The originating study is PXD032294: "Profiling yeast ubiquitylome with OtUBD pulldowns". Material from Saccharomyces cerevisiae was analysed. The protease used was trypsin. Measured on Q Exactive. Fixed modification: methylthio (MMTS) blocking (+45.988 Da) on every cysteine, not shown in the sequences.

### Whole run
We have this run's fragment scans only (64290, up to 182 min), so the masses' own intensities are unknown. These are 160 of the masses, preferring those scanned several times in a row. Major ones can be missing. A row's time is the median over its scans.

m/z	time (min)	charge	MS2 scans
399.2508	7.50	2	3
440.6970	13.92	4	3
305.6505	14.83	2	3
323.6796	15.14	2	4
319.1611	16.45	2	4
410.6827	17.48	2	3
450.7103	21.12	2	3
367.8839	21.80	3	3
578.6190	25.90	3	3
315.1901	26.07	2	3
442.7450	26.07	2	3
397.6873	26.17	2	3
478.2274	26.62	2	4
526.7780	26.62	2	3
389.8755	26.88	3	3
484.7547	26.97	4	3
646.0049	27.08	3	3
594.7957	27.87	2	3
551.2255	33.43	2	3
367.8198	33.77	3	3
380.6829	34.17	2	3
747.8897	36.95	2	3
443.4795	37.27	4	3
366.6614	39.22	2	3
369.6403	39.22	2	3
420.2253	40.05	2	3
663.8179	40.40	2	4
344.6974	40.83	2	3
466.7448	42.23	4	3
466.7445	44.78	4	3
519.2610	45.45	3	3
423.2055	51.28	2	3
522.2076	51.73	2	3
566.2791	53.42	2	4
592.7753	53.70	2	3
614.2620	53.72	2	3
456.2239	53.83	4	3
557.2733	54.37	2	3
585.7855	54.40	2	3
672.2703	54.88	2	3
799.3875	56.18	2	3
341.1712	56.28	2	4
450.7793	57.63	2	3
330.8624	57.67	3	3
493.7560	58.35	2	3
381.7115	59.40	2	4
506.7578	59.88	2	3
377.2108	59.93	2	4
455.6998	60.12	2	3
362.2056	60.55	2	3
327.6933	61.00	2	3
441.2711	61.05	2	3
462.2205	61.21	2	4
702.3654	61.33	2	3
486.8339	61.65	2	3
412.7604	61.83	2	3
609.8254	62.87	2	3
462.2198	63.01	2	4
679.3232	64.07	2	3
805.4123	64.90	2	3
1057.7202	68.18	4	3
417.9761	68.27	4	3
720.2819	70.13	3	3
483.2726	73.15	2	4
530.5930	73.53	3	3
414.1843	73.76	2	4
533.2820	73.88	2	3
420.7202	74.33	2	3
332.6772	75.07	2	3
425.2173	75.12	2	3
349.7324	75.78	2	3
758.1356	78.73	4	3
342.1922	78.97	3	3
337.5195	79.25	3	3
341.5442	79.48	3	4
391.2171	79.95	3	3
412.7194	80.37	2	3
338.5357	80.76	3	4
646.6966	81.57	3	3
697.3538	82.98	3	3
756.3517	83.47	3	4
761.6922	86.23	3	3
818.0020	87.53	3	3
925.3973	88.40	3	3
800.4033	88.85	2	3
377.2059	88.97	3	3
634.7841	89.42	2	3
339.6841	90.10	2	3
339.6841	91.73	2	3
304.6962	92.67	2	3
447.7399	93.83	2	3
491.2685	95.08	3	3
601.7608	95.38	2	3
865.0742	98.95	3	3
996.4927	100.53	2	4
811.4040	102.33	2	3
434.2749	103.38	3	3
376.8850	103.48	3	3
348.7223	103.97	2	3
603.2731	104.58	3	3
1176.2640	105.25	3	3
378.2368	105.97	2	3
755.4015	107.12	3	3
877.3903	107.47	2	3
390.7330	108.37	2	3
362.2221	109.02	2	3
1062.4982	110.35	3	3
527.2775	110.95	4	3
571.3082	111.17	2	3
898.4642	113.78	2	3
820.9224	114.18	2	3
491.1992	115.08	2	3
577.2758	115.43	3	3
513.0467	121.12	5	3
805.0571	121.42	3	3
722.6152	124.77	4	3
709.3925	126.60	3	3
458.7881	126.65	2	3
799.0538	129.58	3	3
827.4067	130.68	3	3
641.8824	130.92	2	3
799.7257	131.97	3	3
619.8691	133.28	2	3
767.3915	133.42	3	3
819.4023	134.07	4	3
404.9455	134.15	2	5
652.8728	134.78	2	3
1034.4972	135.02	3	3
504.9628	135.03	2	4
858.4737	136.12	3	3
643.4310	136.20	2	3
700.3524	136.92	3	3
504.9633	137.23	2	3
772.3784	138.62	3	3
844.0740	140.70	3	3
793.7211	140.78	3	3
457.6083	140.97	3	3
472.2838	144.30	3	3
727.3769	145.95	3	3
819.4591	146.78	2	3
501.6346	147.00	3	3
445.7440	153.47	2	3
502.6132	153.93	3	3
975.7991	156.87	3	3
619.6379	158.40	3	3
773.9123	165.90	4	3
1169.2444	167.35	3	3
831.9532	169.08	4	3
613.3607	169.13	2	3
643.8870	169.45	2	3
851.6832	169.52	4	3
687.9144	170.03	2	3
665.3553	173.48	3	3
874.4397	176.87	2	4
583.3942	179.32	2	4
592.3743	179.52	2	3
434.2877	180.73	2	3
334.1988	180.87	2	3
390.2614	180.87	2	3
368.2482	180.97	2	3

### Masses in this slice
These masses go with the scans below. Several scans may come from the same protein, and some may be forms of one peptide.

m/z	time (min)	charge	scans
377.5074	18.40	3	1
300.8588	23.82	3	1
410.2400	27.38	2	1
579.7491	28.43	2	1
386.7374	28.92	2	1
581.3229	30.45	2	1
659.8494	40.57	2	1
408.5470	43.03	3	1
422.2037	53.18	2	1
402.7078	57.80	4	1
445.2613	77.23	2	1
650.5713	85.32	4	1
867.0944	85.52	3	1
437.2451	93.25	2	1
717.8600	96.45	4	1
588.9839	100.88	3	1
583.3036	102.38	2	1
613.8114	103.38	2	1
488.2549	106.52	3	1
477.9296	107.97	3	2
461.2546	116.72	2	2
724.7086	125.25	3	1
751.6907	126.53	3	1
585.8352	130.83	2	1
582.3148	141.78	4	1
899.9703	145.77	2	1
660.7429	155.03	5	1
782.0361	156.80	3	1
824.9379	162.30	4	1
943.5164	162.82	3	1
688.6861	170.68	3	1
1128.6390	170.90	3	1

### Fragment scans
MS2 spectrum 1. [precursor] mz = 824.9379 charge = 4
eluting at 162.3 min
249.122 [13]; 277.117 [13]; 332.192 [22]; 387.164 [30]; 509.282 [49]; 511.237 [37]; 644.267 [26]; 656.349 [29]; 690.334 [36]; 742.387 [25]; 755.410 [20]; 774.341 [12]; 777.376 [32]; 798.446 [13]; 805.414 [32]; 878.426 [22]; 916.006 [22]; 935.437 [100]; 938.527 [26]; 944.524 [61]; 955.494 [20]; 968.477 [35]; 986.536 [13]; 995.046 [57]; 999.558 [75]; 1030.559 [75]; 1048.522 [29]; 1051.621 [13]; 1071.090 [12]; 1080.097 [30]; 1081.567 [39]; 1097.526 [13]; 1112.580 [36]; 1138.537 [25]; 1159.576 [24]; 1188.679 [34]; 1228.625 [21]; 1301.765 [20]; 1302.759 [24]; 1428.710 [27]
Likeliest peptide: EAFENAITYVVATGGSTNAVLHLVAVAHSAGVK
ID confidence: 0.90
Next best: none
Protein: Dihydroxy-acid dehydratase, mitochondrial (ILV3, P39522)
Peak identities:
- 938.53: y10
- 1051.62: y11
- 1188.68: y12
- 1301.77: y13
- 916.01: y19(2+)
- 944.52: y20(2+)
- 995.05: y21(2+)
- 1030.56: y22(2+)
- 1080.10: y23(2+)
- 1138.54: b10
- 986.54: y21-NH3(2+)
- 1071.09: y23-H2O(2+)
- 644.27: b6-H2O
- 1302.76: y13 13C

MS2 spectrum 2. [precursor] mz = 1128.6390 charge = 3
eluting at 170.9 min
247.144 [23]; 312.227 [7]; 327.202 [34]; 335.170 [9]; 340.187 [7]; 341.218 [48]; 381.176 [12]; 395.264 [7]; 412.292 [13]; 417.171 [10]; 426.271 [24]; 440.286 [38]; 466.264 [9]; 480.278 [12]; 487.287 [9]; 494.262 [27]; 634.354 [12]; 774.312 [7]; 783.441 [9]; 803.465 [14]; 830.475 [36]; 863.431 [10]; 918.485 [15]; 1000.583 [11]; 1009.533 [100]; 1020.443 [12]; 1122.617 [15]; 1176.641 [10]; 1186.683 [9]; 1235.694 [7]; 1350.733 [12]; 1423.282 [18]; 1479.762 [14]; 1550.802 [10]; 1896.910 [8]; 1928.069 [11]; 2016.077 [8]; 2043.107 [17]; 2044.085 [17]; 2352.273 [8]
Likeliest peptide: INLVVPGPELPLVN[+0.9840]GITSVFHSVGIPVFGPSVK
ID confidence: 0.85
Next best: none
Protein: Bifunctional purine biosynthetic protein ADE5,7 (ADE57, P07244)
Peak identities:
- 487.29: y5
- 634.35: y6
- 830.48: y8
- 1000.58: y10
- 1186.68: y12
- 1928.07: y19
- 2043.11: y20
- 2352.27: y23
- 1176.64: y23(2+)
- 1423.28: y28(2+)
- 341.22: b3
- 440.29: b4
- 412.29: a4
- 312.23: int. LVV
- 327.20: int. NLV
- 340.19: int. PEL
- 381.18: int. PGPE
- 426.27: int. NLVV
- 494.26: int. PGPEL

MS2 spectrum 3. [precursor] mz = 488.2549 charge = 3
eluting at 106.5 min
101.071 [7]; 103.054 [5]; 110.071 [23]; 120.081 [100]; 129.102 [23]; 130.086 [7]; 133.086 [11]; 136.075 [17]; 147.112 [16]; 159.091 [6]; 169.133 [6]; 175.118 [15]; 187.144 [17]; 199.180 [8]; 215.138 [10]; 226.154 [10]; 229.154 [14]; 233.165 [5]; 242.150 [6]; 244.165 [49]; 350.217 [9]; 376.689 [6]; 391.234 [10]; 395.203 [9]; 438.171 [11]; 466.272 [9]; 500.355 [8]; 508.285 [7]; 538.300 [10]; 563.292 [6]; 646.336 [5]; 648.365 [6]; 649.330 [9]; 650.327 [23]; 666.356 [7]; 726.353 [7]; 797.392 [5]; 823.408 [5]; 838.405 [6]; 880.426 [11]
Likeliest peptide: VIHGQDFQFFPK
ID confidence: 0.99
Next best: none
Protein: ISWI chromatin-remodeling complex ATPase ISW2 (ISW2, Q08773)
Peak identities:
- 147.11: y1
- 244.17: y2
- 391.23: y3
- 538.30: y4
- 666.36: y5
- 350.22: b3
- 650.33: b6
- 797.39: b7
- 129.10: y1-H2O
- 130.09: y1-NH3
- 226.15: y2-H2O
- 649.33: y5-NH3
- 438.17: int. HGQD
- 101.07: Q immonium
- 110.07: H immonium
- 120.08: F immonium

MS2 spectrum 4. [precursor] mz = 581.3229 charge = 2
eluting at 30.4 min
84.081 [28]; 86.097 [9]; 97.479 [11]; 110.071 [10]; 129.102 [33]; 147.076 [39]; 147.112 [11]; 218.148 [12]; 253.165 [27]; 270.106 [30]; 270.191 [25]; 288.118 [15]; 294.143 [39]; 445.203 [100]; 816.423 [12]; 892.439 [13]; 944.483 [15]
Likeliest peptide: LRPGTYQQAK
ID confidence: 0.90
Next best: none
Protein: Probable metabolite transport protein YBR241C (YBR241C, P38142)
Peak identities:
- 147.11: y1
- 218.15: y2
- 892.44: y8
- 270.19: b2
- 816.42: b7
- 944.48: b8
- 129.10: y1-H2O
- 253.17: b2-NH3
- 84.08: K-NH3 immonium
- 86.10: L/I immonium

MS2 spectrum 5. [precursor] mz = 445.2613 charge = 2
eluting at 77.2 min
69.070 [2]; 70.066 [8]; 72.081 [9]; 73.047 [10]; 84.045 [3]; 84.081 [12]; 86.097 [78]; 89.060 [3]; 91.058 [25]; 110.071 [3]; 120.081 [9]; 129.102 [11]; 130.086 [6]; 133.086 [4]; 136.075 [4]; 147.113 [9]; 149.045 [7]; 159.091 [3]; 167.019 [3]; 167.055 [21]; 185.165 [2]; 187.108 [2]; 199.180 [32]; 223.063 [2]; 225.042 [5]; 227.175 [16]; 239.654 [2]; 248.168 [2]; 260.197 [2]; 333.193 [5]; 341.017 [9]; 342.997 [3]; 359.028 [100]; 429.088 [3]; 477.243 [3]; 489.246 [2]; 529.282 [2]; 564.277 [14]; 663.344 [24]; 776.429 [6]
Likeliest peptide: ILVSGSWK
ID confidence: 0.99
Next best: none
Protein: Nicotinate phosphoribosyltransferase (NPT1, P39683)
Peak identities:
- 147.11: y1
- 333.19: y2
- 477.24: y4
- 564.28: y5
- 663.34: y6
- 776.43: y7
- 227.18: b2
- 129.10: y1-H2O
- 130.09: y1-NH3
- 199.18: a2
- 187.11: int. VS
- 72.08: V immonium
- 84.08: K-NH3 immonium
- 86.10: L/I immonium
- 159.09: W immonium

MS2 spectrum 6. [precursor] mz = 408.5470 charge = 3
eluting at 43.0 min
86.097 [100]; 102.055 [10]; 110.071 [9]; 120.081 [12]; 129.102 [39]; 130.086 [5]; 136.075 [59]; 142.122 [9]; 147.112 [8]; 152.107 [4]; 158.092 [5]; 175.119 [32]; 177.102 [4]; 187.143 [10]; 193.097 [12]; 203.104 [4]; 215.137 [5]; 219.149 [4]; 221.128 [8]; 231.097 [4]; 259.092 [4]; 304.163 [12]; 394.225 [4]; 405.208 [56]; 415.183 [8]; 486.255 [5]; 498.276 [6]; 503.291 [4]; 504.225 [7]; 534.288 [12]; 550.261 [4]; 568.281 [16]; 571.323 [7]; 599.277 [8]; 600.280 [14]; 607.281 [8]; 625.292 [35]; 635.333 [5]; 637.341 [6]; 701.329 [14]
Likeliest peptide: VKEELGYTER
ID confidence: 0.98
Next best: none
Protein: Nicotinate phosphoribosyltransferase (NPT1, P39683)
Peak identities:
- 175.12: y1
- 304.16: y2
- 405.21: y3
- 203.10: y3(2+)
- 625.29: y5
- 486.26: b4
- 158.09: y1-NH3
- 550.26: y4-H2O
- 607.28: y5-H2O
- 231.10: int. TE
- 259.09: int. EE
- 86.10: L/I immonium
- 102.06: E immonium
- 136.08: Y immonium

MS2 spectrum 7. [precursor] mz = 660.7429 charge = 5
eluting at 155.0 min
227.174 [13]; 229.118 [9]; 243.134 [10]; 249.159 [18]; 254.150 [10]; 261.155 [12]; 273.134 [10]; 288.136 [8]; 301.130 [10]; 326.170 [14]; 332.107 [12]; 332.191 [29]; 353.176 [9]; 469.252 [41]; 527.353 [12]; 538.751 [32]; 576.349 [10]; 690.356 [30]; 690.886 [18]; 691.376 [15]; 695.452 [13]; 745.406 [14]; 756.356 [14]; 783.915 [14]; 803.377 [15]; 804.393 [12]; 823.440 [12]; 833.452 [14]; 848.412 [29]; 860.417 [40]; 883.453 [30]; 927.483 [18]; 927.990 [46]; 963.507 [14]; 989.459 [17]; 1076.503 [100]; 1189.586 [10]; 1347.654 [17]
Likeliest peptide: KYGVKPIGTVAHEWVMGVASISEDYLHANK
ID confidence: 0.90
Next best: none
Protein: Nicotinate phosphoribosyltransferase (NPT1, P39683)
Peak identities:
- 261.16: y2
- 332.19: y3
- 469.25: y4
- 745.41: y6
- 860.42: y7
- 989.46: y8
- 1076.50: y9
- 538.75: y9(2+)
- 1189.59: y10
- 1347.65: y12
- 576.35: b5
- 690.89: b13(2+)
- 783.92: b14(2+)
- 833.45: b15(2+)
- 927.48: b17(2+)
- 288.14: int. VMG
- 332.11: int. SED

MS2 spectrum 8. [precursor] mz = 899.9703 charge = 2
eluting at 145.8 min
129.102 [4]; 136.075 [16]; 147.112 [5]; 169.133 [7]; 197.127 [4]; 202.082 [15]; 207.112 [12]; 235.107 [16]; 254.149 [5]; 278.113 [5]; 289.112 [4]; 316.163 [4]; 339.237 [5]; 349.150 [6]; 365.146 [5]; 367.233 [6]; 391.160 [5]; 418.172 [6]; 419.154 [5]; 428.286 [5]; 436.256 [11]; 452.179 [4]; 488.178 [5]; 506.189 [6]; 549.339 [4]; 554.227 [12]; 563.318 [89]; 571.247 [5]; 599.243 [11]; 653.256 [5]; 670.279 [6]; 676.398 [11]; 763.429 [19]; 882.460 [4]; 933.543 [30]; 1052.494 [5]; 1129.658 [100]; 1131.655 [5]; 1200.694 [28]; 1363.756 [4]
Likeliest peptide: FSSNYAPVGISLPAFTK
ID confidence: 0.99
Next best: none
Protein: Protein ERP4 (ERP4, Q12450)
Peak identities:
- 147.11: y1
- 563.32: y5
- 676.40: y6
- 763.43: y7
- 933.54: y9
- 1129.66: y11
- 1200.69: y12
- 1363.76: y13
- 235.11: b2
- 599.24: b5
- 670.28: b6
- 129.10: y1-H2O
- 418.17: b4-H2O
- 419.15: b4-NH3
- 653.26: b6-NH3
- 207.11: a2
- 571.25: a5
- 169.13: int. PV-CO
- 197.13: int. PV
- 202.08: int. SN
- 254.15: int. PVG
- 278.11: int. NY
- 289.11: int. SSN
- 316.16: int. PAF
- 349.15: int. NYA
- 365.15: int. SNY
- 367.23: int. PVGI
- 452.18: int. SSNY
- 136.08: Y immonium

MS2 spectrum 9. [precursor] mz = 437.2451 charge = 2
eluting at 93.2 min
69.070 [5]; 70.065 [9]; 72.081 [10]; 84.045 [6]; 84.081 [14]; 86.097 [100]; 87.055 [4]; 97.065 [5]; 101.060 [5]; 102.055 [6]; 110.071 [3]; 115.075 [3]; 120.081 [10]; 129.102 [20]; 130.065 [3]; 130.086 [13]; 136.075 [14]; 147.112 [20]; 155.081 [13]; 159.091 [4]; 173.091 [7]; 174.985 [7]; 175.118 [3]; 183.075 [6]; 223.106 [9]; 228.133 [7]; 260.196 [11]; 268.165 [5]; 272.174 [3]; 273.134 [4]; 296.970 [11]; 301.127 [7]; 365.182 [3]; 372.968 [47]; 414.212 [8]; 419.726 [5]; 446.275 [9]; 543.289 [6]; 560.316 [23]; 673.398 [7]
Likeliest peptide: EAINWLK
ID confidence: 0.99
Next best: none
Protein: Nicotinate phosphoribosyltransferase (NPT1, P39683)
Peak identities:
- 147.11: y1
- 260.20: y2
- 446.28: y3
- 560.32: y4
- 673.40: y5
- 129.10: y1-H2O
- 130.09: y1-NH3
- 543.29: y4-NH3
- 183.08: b2-H2O
- 102.06: a1
- 173.09: a2
- 228.13: int. IN
- 273.13: int. NW-CO
- 301.13: int. NW
- 414.21: int. INW
- 84.05: E-H2O immonium
- 84.08: K-NH3 immonium
- 86.10: L/I immonium
- 87.06: N immonium
- 159.09: W immonium

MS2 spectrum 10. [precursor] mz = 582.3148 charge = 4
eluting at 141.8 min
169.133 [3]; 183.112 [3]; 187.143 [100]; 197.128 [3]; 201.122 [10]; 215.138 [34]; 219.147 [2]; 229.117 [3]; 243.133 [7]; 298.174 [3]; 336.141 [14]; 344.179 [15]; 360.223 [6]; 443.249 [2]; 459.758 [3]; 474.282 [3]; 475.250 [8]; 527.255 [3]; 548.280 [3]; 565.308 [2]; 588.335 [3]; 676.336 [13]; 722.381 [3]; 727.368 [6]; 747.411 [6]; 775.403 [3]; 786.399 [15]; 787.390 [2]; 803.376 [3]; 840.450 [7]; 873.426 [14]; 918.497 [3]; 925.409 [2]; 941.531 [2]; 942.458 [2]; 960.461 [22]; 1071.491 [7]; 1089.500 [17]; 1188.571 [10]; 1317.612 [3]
Likeliest peptide: LRDYQVQGLNWLISLHENK
ID confidence: 0.90
Next best: none
Protein: ISWI chromatin-remodeling complex ATPase ISW2 (ISW2, Q08773)
Peak identities:
- 527.26: y4
- 727.37: y6
- 840.45: y7
- 548.28: b4
- 676.34: b5
- 775.40: b6
- 747.41: a6

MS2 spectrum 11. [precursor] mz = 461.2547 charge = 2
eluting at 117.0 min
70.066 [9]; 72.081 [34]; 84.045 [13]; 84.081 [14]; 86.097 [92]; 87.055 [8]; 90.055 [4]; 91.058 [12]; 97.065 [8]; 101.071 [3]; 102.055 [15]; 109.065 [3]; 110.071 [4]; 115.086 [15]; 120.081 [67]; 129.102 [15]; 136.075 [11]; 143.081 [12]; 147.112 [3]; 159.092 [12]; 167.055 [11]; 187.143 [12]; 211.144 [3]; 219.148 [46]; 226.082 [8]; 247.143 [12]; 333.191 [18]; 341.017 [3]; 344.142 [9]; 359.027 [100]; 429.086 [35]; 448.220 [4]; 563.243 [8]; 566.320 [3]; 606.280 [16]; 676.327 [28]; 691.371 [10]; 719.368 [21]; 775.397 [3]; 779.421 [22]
Likeliest peptide: no peptide assigned

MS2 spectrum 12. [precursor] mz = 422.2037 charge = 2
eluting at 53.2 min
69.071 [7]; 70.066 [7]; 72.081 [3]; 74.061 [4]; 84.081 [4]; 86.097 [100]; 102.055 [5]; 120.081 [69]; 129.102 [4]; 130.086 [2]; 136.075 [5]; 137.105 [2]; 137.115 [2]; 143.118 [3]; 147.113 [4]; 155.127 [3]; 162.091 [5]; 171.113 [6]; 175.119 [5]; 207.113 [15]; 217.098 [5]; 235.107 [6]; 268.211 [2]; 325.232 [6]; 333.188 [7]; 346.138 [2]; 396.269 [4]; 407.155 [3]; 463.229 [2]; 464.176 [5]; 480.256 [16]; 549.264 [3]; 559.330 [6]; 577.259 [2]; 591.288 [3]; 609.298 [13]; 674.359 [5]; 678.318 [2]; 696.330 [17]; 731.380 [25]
Likeliest peptide: FSEFGTR
ID confidence: 0.99
Next best: none
Protein: Nicotinate phosphoribosyltransferase (NPT1, P39683)
Peak identities:
- 175.12: y1
- 333.19: y3
- 480.26: y4
- 609.30: y5
- 696.33: y6
- 235.11: b2
- 463.23: y4-NH3
- 591.29: y5-H2O
- 678.32: y6-H2O
- 217.10: b2-H2O
- 346.14: b3-H2O
- 207.11: a2
- 74.06: T immonium
- 102.06: E immonium
- 120.08: F immonium

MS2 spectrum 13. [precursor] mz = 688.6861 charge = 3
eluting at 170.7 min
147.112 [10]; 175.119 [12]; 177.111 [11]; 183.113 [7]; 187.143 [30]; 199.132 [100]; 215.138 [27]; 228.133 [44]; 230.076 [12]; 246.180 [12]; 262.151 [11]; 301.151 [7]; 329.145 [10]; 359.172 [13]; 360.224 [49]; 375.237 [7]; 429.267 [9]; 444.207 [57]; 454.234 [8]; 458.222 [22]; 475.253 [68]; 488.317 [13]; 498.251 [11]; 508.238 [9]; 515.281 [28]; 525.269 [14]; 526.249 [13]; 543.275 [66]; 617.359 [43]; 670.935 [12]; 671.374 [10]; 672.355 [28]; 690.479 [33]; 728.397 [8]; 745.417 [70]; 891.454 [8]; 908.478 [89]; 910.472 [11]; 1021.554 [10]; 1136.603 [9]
Likeliest peptide: LNMLEEAQNLYQELLSR
ID confidence: 0.99
Next best: none
Protein: Mitochondrial inner membrane i-AAA protease supercomplex subunit MGR3 (MGR3, Q04472)
Peak identities:
- 175.12: y1
- 262.15: y2
- 375.24: y3
- 488.32: y4
- 617.36: y5
- 745.42: y6
- 908.48: y7
- 1021.55: y8
- 228.13: b2
- 359.17: b3
- 728.40: y6-NH3
- 891.45: y7-NH3
- 329.15: int. EAQ

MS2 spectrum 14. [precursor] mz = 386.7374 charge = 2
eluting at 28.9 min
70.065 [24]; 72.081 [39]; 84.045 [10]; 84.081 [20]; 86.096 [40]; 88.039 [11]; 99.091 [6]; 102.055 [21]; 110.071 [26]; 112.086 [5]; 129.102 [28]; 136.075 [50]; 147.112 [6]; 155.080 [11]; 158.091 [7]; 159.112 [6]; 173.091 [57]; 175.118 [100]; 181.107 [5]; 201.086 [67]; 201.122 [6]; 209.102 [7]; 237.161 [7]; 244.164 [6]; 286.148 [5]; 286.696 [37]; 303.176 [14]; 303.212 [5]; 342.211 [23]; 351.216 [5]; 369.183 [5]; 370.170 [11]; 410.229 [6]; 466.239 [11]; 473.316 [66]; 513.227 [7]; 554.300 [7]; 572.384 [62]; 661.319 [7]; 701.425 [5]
Likeliest peptide: AEVGLKR
ID confidence: 0.99
Next best: none
Protein: Ribosome-associated molecular chaperone SSB2 (SSB2, P40150) (or a close relative)
Peak identities:
- 175.12: y1
- 303.21: y2
- 473.32: y4
- 237.16: y4(2+)
- 572.38: y5
- 286.70: y5(2+)
- 701.43: y6
- 351.22: y6(2+)
- 201.09: b2
- 158.09: y1-NH3
- 342.21: y6-H2O(2+)
- 173.09: a2
- 72.08: V immonium
- 84.05: E-H2O immonium
- 84.08: K-NH3 immonium
- 86.10: L/I immonium
- 102.06: E immonium
- 112.09: R-NH3 immonium

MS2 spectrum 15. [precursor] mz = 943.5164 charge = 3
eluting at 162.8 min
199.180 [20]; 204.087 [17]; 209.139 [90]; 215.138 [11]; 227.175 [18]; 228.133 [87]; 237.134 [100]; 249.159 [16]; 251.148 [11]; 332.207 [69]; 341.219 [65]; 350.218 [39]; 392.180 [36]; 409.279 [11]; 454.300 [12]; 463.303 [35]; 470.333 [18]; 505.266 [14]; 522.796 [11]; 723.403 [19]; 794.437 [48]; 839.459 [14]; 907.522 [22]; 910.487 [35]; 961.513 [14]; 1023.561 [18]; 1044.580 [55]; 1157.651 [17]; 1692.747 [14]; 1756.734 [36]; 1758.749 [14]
Likeliest peptide: HVLIFDLGGGTFDVSLLHIAGGVYTVK
ID confidence: 0.90
Next best: none
Protein: Ribosome-associated molecular chaperone SSB2 (SSB2, P40150) (or a close relative)
Peak identities:
- 723.40: y7
- 794.44: y8
- 907.52: y9
- 1044.58: y10
- 522.80: y10(2+)
- 1157.65: y11
- 910.49: y17(2+)
- 237.13: b2
- 350.22: b3
- 463.30: b4
- 961.51: b18(2+)
- 332.21: b3-H2O
- 209.14: a2
- 199.18: int. LI-CO
- 227.18: int. LI
- 228.13: int. LGG
- 251.15: int. LH

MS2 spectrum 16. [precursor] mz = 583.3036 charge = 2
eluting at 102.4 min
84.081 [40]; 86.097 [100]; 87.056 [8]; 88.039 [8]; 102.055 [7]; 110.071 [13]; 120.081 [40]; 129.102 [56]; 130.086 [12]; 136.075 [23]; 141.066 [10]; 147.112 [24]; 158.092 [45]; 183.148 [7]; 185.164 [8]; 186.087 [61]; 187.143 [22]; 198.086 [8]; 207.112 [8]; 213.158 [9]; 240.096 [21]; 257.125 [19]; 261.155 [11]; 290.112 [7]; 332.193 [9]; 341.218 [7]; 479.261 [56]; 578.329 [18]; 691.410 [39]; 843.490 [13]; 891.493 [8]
Likeliest peptide: not identified

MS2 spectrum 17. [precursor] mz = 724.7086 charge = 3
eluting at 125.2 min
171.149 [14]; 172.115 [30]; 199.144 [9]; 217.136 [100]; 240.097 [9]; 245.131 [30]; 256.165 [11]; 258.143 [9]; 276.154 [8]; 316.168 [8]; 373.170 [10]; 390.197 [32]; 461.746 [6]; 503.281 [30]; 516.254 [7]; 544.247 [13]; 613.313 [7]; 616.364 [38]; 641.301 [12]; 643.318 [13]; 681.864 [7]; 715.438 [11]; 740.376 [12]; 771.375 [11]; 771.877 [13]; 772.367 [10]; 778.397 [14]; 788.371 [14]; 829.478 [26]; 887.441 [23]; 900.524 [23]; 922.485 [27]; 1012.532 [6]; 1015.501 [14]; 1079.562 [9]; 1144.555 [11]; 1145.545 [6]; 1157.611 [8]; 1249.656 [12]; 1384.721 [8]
Likeliest peptide: ITM[+15.9949]HAAVFTNFPDVTVTYK with an M+1 precursor
ID confidence: 0.50
Next best: ITM[+15.9949]HAAVFTN[+0.9840]FPDVTVTYK (prob. 0.05)
A deamidated peptide is hard to tell from a heavier isotope of the unmodified one.
Protein: Nicotinate phosphoribosyltransferase (NPT1, P39683), if the peptide is right
Peak identities under the best match:
- 922.49: y8
- 461.75: y8(2+)
- 641.30: b6
- 740.38: b7
- 887.44: b8
- 771.88: b14-H2O(2+)
- 772.37: b14-NH3(2+)
- 613.31: a6

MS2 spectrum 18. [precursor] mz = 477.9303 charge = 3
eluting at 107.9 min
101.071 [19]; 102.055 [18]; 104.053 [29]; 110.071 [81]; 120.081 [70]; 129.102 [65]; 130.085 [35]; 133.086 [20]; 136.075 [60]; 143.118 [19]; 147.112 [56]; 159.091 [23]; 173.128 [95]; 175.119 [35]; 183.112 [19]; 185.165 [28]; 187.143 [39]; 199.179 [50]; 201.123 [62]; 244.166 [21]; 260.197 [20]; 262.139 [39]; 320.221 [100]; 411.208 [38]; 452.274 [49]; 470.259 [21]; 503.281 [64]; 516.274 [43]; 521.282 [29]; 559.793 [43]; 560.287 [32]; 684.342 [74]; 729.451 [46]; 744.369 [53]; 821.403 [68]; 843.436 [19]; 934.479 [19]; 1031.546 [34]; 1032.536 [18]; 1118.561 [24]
Likeliest peptide: LSISPLHYQAFR
ID confidence: 0.99
Next best: none
Protein: Factor arrest protein 11 (FAR11, P53917)
Peak identities:
- 175.12: y1
- 521.28: y4
- 684.34: y5
- 821.40: y6
- 411.21: y6(2+)
- 934.48: y7
- 1031.55: y8
- 516.27: y8(2+)
- 1118.56: y9
- 559.79: y9(2+)
- 201.12: b2
- 183.11: b2-H2O
- 173.13: a2
- 101.07: Q immonium
- 110.07: H immonium
- 120.08: F immonium
- 136.08: Y immonium

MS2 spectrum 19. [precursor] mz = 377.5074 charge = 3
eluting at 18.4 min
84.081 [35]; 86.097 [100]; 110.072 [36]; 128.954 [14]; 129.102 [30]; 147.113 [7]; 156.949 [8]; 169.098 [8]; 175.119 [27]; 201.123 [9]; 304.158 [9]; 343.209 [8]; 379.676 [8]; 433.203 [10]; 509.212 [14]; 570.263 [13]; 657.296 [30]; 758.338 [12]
Likeliest peptide: IDGSTSHEER
ID confidence: 0.99
Next best: none
Protein: ISWI chromatin-remodeling complex ATPase ISW2 (ISW2, Q08773)
Peak identities:
- 175.12: y1
- 304.16: y2
- 433.20: y3
- 570.26: y4
- 657.30: y5
- 758.34: y6
- 379.68: y6(2+)
- 509.21: y9(2+)
- 201.12: a2
- 86.10: L/I immonium
- 110.07: H immonium

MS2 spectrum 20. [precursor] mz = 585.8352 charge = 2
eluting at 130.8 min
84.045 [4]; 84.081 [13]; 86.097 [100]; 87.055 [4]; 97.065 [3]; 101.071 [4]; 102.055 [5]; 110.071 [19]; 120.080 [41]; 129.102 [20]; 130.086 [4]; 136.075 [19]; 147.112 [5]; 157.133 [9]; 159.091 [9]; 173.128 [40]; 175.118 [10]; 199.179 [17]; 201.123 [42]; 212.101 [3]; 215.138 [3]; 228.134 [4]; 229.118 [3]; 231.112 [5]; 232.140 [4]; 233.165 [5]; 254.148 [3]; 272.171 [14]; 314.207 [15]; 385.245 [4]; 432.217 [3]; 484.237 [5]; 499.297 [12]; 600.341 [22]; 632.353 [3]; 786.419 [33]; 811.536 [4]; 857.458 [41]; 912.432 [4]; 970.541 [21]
Likeliest peptide: SLLAWTNIPR
ID confidence: 0.80
Next best: SLLAWTNLPR (prob. 0.20)
The sequence fits with Ile and with Leu.
Protein: Peroxiredoxin TSA1 (TSA1, P34760) (or a close relative)
Peak identities under the best match:
- 175.12: y1
- 272.17: y2
- 499.30: y4
- 600.34: y5
- 857.46: y7
- 970.54: y8
- 201.12: b2
- 314.21: b3
- 385.25: b4
- 786.42: b7
- 173.13: a2
- 228.13: int. NI
- 86.10: L/I immonium
- 87.06: N immonium
- 159.09: W immonium

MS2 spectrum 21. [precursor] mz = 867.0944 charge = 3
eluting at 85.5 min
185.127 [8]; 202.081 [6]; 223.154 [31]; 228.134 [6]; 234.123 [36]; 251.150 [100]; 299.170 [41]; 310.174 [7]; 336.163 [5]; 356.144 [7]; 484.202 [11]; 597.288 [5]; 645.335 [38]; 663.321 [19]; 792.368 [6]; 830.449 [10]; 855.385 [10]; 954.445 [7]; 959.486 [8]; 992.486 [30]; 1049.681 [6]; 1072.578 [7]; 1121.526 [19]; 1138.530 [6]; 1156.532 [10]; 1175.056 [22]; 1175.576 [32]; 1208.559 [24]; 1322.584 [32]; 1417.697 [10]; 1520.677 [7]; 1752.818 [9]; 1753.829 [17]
Likeliest peptide: LHPEEQISFTSEEIEGKPTHYK
ID confidence: 0.90
Next best: none
Protein: Nicotinate phosphoribosyltransferase (NPT1, P39683)
Peak identities:
- 310.17: y2
- 645.34: y5
- 830.45: y7
- 959.49: y8
- 1072.58: y9
- 1417.70: y12
- 1752.82: y15
- 1175.06: y20(2+)
- 251.15: b2
- 223.15: a2
- 336.16: int. PTH
- 356.14: int. PEE
- 484.20: int. PEEQ
- 597.29: int. PEEQI
- 1753.83: y15 13C

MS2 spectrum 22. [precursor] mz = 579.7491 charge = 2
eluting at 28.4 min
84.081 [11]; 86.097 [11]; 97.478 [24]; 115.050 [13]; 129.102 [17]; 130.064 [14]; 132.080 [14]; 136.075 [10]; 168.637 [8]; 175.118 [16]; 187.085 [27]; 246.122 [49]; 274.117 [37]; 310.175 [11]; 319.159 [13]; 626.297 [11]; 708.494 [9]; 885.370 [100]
Likeliest peptide: SWSGDNEAHR
ID confidence: 0.90
Next best: none
Protein: Nicotinate phosphoribosyltransferase (NPT1, P39683)
Peak identities:
- 175.12: y1
- 626.30: y5
- 885.37: y8
- 274.12: b2
- 246.12: a2

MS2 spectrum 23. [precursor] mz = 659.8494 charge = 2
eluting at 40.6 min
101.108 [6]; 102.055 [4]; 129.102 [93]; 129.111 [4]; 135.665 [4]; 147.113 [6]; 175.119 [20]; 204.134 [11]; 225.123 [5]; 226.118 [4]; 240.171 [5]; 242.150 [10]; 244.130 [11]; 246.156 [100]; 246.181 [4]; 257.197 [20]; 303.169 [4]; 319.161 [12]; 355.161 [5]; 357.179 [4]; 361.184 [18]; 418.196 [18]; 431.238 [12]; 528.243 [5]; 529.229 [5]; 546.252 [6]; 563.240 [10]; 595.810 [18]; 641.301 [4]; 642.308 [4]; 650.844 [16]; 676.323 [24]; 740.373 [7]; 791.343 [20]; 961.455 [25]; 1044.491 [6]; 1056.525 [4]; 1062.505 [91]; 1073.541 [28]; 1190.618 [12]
Likeliest peptide: KKTGLDISDDAR
ID confidence: 0.99
Next best: none
Protein: Ribosome-associated molecular chaperone SSB2 (SSB2, P40150) (or a close relative)
Peak identities:
- 175.12: y1
- 246.16: y2
- 361.18: y3
- 563.24: y5
- 676.32: y6
- 791.34: y7
- 961.46: y9
- 1062.51: y10
- 1190.62: y11
- 595.81: y11(2+)
- 257.20: b2
- 1073.54: b10
- 1044.49: y10-H2O
- 240.17: b2-NH3
- 1056.53: b10-NH3
- 101.11: a1
- 650.84: precursor-H2O(2+)

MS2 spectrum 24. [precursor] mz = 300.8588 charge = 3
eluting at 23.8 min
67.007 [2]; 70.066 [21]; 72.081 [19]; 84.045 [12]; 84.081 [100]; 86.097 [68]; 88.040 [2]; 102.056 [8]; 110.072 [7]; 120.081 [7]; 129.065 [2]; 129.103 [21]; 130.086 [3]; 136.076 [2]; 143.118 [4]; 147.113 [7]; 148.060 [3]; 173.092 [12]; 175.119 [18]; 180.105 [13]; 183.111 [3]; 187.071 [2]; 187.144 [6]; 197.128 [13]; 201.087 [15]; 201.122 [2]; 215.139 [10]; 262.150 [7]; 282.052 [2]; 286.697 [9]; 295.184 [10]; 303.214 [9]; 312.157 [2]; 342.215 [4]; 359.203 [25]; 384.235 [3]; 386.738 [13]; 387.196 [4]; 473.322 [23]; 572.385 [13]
Compared with scan 14, the neutral mass is about 128.09 Da heavier. Recurring here: that scan's y1, y2, y4, y5 and y5(2+).
Likeliest peptide: KAEVGLKR
ID confidence: 0.99
Next best: none
Protein: Ribosome-associated molecular chaperone SSB2 (SSB2, P40150) (or a close relative)
Peak identities:
- 175.12: y1
- 303.21: y2
- 473.32: y4
- 572.39: y5
- 286.70: y5(2+)
- 386.74: y7(2+)
- 342.22: y6-H2O(2+)
- 183.11: b2-NH3
- 312.16: b3-NH3
- 295.18: precursor-NH3(3+)
- 72.08: V immonium
- 84.05: E-H2O immonium
- 84.08: K-NH3 immonium
- 86.10: L/I immonium
- 102.06: E immonium

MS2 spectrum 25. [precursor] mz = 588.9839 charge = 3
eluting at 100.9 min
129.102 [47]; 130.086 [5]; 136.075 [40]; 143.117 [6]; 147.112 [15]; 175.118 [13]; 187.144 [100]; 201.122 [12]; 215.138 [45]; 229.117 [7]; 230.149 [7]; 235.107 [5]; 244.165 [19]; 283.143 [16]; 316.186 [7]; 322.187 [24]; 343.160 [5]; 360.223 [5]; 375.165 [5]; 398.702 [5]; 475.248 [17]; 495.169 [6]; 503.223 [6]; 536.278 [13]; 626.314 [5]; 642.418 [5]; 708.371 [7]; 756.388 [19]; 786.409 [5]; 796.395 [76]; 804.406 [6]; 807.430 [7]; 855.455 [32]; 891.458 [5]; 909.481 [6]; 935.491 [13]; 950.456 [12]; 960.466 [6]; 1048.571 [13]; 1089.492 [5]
Likeliest peptide: TKPSVENVIPYNQFK with an M+1 precursor
ID confidence: 0.99
Next best: none
Protein: Protein LOT5 (LOT5, P34234)
Peak identities:
- 147.11: y1
- 536.28: y4
- 796.40: y6
- 398.70: y6(2+)
- 909.48: y7
- 626.31: y10(2+)
- 230.15: b2
- 756.39: b7
- 855.46: b8
- 129.10: y1-H2O
- 130.09: y1-NH3
- 1048.57: b10-NH3
- 343.16: int. VEN
- 375.17: int. PYN
- 503.22: int. PYNQ
- 136.08: Y immonium

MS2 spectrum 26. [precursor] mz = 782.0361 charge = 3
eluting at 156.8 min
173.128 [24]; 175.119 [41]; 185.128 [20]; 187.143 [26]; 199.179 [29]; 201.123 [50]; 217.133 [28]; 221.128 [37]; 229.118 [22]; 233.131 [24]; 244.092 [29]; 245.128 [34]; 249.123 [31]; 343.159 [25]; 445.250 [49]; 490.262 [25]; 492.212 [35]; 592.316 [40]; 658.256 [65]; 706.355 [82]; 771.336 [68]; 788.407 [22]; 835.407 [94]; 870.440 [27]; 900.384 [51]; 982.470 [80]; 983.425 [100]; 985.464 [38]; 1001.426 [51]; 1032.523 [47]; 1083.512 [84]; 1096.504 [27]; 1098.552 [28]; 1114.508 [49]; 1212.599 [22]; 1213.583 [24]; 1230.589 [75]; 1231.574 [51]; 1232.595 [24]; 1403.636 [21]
Likeliest peptide: HYNNEIETLFTFENFGVNR
ID confidence: 0.99
Next best: none
Protein: Protein LOT5 (LOT5, P34234)
Peak identities:
- 175.12: y1
- 445.25: y4
- 592.32: y5
- 706.36: y6
- 835.41: y7
- 982.47: y8
- 1083.51: y9
- 1230.59: y10
- 658.26: b5
- 771.34: b6
- 900.38: b7
- 1001.43: b8
- 1114.51: b9
- 983.43: b8-H2O
- 492.21: b8-H2O(2+)
- 1096.50: b9-H2O
- 221.13: int. FT-CO
- 244.09: int. NE
- 249.12: int. FT

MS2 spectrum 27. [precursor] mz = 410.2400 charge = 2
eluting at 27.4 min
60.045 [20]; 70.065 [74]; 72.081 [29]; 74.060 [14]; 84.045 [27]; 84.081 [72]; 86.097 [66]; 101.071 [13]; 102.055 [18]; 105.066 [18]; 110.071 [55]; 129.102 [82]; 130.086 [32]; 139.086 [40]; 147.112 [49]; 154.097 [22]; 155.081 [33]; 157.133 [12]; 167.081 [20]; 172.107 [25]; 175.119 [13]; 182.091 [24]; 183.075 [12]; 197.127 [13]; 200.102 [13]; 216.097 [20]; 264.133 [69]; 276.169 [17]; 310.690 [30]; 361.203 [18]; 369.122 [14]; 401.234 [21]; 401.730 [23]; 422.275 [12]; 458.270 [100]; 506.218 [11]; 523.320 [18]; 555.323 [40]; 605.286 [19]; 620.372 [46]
Likeliest peptide: QAPTFKK
ID confidence: 0.95
Next best: none
Protein: Peroxiredoxin TSA1 (TSA1, P34760)
Peak identities:
- 147.11: y1
- 422.28: y3
- 523.32: y4
- 620.37: y5
- 310.69: y5(2+)
- 200.10: b2
- 129.10: y1-H2O
- 130.09: y1-NH3
- 182.09: b2-H2O
- 183.08: b2-NH3
- 101.07: a1
- 172.11: a2
- 401.23: precursor-H2O(2+)
- 70.07: P immonium
- 74.06: T immonium
- 84.05: Q-NH3 immonium
- 84.08: K-NH3 immonium

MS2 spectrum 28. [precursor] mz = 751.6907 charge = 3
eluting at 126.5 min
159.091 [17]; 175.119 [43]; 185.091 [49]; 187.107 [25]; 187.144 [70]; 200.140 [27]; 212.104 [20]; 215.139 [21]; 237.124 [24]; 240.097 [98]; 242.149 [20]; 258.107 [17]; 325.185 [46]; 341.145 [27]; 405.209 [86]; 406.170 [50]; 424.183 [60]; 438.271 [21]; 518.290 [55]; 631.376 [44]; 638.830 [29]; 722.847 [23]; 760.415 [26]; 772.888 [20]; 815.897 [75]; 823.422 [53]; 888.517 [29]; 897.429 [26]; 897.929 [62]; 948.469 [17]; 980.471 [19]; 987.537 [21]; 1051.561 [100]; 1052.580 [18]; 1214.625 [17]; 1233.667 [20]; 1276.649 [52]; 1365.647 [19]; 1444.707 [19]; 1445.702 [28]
Likeliest peptide: EQTTYSVDDYYKEIIGGGSK
ID confidence: 0.99
Next best: none
Protein: ISWI chromatin-remodeling complex ATPase ISW2 (ISW2, Q08773)
Peak identities:
- 405.21: y5
- 518.29: y6
- 631.38: y7
- 760.42: y8
- 888.52: y9
- 1051.56: y10
- 1214.63: y11
- 1444.71: y13
- 722.85: y13(2+)
- 815.90: y15(2+)
- 897.43: y16(2+)
- 258.11: b2
- 240.10: b2-H2O
- 341.15: b3-H2O
- 187.11: int. SV
- 1445.70: y13 13C

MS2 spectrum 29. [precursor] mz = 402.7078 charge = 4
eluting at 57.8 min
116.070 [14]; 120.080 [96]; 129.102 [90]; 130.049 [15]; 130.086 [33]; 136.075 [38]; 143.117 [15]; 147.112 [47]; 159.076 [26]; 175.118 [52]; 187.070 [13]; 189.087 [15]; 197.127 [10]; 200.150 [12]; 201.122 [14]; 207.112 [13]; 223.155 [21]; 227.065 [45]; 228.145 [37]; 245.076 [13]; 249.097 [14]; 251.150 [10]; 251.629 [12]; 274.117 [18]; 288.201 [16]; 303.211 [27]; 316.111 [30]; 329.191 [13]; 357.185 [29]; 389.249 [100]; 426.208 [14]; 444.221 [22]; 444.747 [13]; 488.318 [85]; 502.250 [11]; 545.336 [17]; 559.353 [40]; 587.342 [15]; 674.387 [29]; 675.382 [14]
Likeliest peptide: RAESFEHLESFKK
ID confidence: 0.90
Next best: none
Protein: Auxilin-like clathrin uncoating factor SWA2 (SWA2, Q06677)
Peak identities:
- 147.11: y1
- 251.15: y6(3+)
- 444.75: y7(2+)
- 228.15: b2
- 357.19: b3
- 444.22: b4
- 129.10: y1-H2O
- 130.09: y1-NH3
- 426.21: b4-H2O
- 200.15: a2
- 329.19: a3
- 120.08: F immonium

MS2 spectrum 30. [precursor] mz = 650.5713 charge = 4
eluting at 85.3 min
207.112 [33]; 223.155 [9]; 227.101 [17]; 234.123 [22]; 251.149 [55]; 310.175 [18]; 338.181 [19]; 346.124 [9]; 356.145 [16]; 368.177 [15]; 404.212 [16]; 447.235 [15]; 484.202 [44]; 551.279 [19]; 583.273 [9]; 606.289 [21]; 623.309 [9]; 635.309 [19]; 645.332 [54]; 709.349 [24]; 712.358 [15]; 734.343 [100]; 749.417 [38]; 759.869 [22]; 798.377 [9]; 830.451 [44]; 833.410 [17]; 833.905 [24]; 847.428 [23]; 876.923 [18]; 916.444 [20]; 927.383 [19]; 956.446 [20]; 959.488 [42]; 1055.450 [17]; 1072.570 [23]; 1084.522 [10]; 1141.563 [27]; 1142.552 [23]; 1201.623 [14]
The same neutral mass as scan 21, at another charge and at about the same time. Shared peaks include that scan's b2, y2, y5, y7, y8 and y9.
Likeliest peptide: LHPEEQISFTSEEIEGKPTHYK
ID confidence: 0.99
Next best: none
Protein: Nicotinate phosphoribosyltransferase (NPT1, P39683)
Peak identities:
- 310.18: y2
- 447.24: y3
- 645.33: y5
- 830.45: y7
- 959.49: y8
- 1072.57: y9
- 1201.62: y10
- 709.35: y12(2+)
- 759.87: y13(2+)
- 833.41: y14(2+)
- 876.92: y15(2+)
- 251.15: b2
- 606.29: b5
- 734.34: b6
- 847.43: b7
- 635.31: b11(2+)
- 916.44: b8-H2O
- 583.27: b10-NH3(2+)
- 223.16: a2
- 227.10: int. PE
- 346.12: int. SEE
- 356.15: int. PEE
- 484.20: int. PEEQ
- 833.91: y14(2+) 13C

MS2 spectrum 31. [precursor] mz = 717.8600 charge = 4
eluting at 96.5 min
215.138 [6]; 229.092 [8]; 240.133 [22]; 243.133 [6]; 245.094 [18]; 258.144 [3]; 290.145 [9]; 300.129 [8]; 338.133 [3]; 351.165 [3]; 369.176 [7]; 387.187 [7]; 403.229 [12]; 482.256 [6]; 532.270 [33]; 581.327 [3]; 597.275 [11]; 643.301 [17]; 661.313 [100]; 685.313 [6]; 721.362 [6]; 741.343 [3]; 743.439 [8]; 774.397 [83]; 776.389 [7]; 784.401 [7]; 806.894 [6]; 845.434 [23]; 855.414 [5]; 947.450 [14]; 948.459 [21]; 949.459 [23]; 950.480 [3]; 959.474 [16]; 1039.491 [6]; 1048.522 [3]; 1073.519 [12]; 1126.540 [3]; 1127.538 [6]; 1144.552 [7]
Likeliest peptide: EKEIVSSHESKEDIIANNAIEEIDR
ID confidence: 0.99
Next best: none
Protein: Protein ERP4 (ERP4, Q12450)
Peak identities:
- 290.15: y2
- 403.23: y3
- 532.27: y4
- 661.31: y5
- 774.40: y6
- 845.43: y7
- 959.47: y8
- 1073.52: y9
- 1144.55: y10
- 1048.52: y18(2+)
- 258.14: b2
- 387.19: b3
- 1126.54: b10
- 643.30: y5-H2O
- 1127.54: y10-NH3
- 240.13: b2-H2O
- 369.18: b3-H2O
- 482.26: b4-H2O
- 581.33: b5-H2O
- 741.34: b13-NH3(2+)
- 215.14: int. EI-CO
- 229.09: int. NN
- 243.13: int. EI
- 300.13: int. ANN

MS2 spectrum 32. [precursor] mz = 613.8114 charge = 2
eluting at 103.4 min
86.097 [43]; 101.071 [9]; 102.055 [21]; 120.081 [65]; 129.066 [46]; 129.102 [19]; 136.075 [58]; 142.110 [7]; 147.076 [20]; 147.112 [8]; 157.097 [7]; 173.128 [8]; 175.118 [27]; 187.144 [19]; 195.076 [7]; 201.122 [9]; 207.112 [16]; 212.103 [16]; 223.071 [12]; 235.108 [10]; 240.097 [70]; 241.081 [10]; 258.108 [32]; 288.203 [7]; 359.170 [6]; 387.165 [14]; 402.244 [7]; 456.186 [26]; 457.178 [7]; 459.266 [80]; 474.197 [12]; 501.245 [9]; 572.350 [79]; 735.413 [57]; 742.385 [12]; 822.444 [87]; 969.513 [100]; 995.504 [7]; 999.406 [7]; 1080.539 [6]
Likeliest peptide: EQFSYLGNLR
ID confidence: 0.99
Next best: none
Protein: Nicotinate phosphoribosyltransferase (NPT1, P39683)
Peak identities:
- 175.12: y1
- 288.20: y2
- 402.24: y3
- 459.27: y4
- 572.35: y5
- 735.41: y6
- 822.44: y7
- 969.51: y8
- 258.11: b2
- 1080.54: y9-NH3
- 240.10: b2-H2O
- 241.08: b2-NH3
- 387.17: b3-H2O
- 474.20: b4-H2O
- 102.06: a1
- 207.11: int. FS-CO
- 235.11: int. FS
- 86.10: L/I immonium
- 101.07: Q immonium
- 120.08: F immonium
- 136.08: Y immonium

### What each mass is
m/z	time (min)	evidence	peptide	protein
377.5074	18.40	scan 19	IDGSTSHEER	ISW2
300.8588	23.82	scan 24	KAEVGLKR	SSB2 (or a close relative)
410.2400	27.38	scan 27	QAPTFKK	TSA1
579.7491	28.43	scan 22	SWSGDNEAHR	NPT1
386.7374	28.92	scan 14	AEVGLKR	SSB2 (or a close relative)
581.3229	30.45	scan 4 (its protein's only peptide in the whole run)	LRPGTYQQAK	YBR241C (rests on one peptide)
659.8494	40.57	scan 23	KKTGLDISDDAR	SSB2 (or a close relative)
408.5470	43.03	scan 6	VKEELGYTER	NPT1
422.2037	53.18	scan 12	FSEFGTR	NPT1
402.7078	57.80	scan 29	RAESFEHLESFKK	SWA2
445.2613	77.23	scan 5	ILVSGSWK	NPT1
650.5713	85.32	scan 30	LHPEEQISFTSEEIEGKPTHYK	NPT1
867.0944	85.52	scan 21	LHPEEQISFTSEEIEGKPTHYK	NPT1
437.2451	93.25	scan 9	EAINWLK	NPT1
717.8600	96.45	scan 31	EKEIVSSHESKEDIIANNAIEEIDR	ERP4
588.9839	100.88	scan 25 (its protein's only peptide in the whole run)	TKPSVENVIPYNQFK with an M+1 precursor	LOT5 (rests on one peptide)
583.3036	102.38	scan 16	unassigned	-
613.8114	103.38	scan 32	EQFSYLGNLR	NPT1
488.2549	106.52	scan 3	VIHGQDFQFFPK	ISW2
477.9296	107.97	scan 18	LSISPLHYQAFR	FAR11
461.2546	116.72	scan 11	unassigned	-
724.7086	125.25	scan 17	ITM[+15.9949]HAAVFTNFPDVTVTYK with an M+1 precursor (only a guess)	NPT1, if the peptide is right
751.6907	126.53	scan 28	EQTTYSVDDYYKEIIGGGSK	ISW2
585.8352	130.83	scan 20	SLLAWTNIPR (I or L uncertain)	TSA1 (or a close relative)
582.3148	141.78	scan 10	LRDYQVQGLNWLISLHENK	ISW2
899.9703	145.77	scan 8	FSSNYAPVGISLPAFTK	ERP4
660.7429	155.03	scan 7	KYGVKPIGTVAHEWVMGVASISEDYLHANK	NPT1
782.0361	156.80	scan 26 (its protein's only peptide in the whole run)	HYNNEIETLFTFENFGVNR	LOT5 (rests on one peptide)
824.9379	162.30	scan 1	EAFENAITYVVATGGSTNAVLHLVAVAHSAGVK	ILV3
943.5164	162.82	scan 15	HVLIFDLGGGTFDVSLLHIAGGVYTVK	SSB2 (or a close relative)
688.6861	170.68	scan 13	LNMLEEAQNLYQELLSR	MGR3
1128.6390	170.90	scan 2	INLVVPGPELPLVN[+0.9840]GITSVFHSVGIPVFGPSVK	ADE57

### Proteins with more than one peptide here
- Scans 3, 10, 19 and 28: 4 peptides of ISWI chromatin-remodeling complex ATPase ISW2 (ISW2, Q08773). These scans cover residues 184-202, 536-545, 749-768 and 785-796 of its 1120 residues.
- Scans 5, 6, 7, 9, 12, 21, 22, 30 and 32: 8 peptides of Nicotinate phosphoribosyltransferase (NPT1, P39683). These scans cover residues 48-64, 95-116, 119-126, 174-180, 221-250 and 408-427 of its 429 residues. Scan 17 may belong here too.
- Scans 8 and 31: 2 peptides of Protein ERP4 (ERP4, Q12450). These scans cover residues 20-36 and 119-143 of its 207 residues.
- Scans 14, 15, 23 and 24: 4 peptides of Ribosome-associated molecular chaperone SSB2 (SSB2, P40150). These scans cover residues 197-223, 250-261 and 597-604 of its 613 residues. Each could also come from a close relative.
- Scans 20 and 27: 2 peptides of Peroxiredoxin TSA1 (TSA1, P34760). These scans cover residues 8-14 and 79-88 of its 196 residues. 1 of the peptides could also come from a close relative.
- Scans 25 and 26: 2 peptides of Protein LOT5 (LOT5, P34234). These scans cover residues 13-27 and 179-197 of its 306 residues.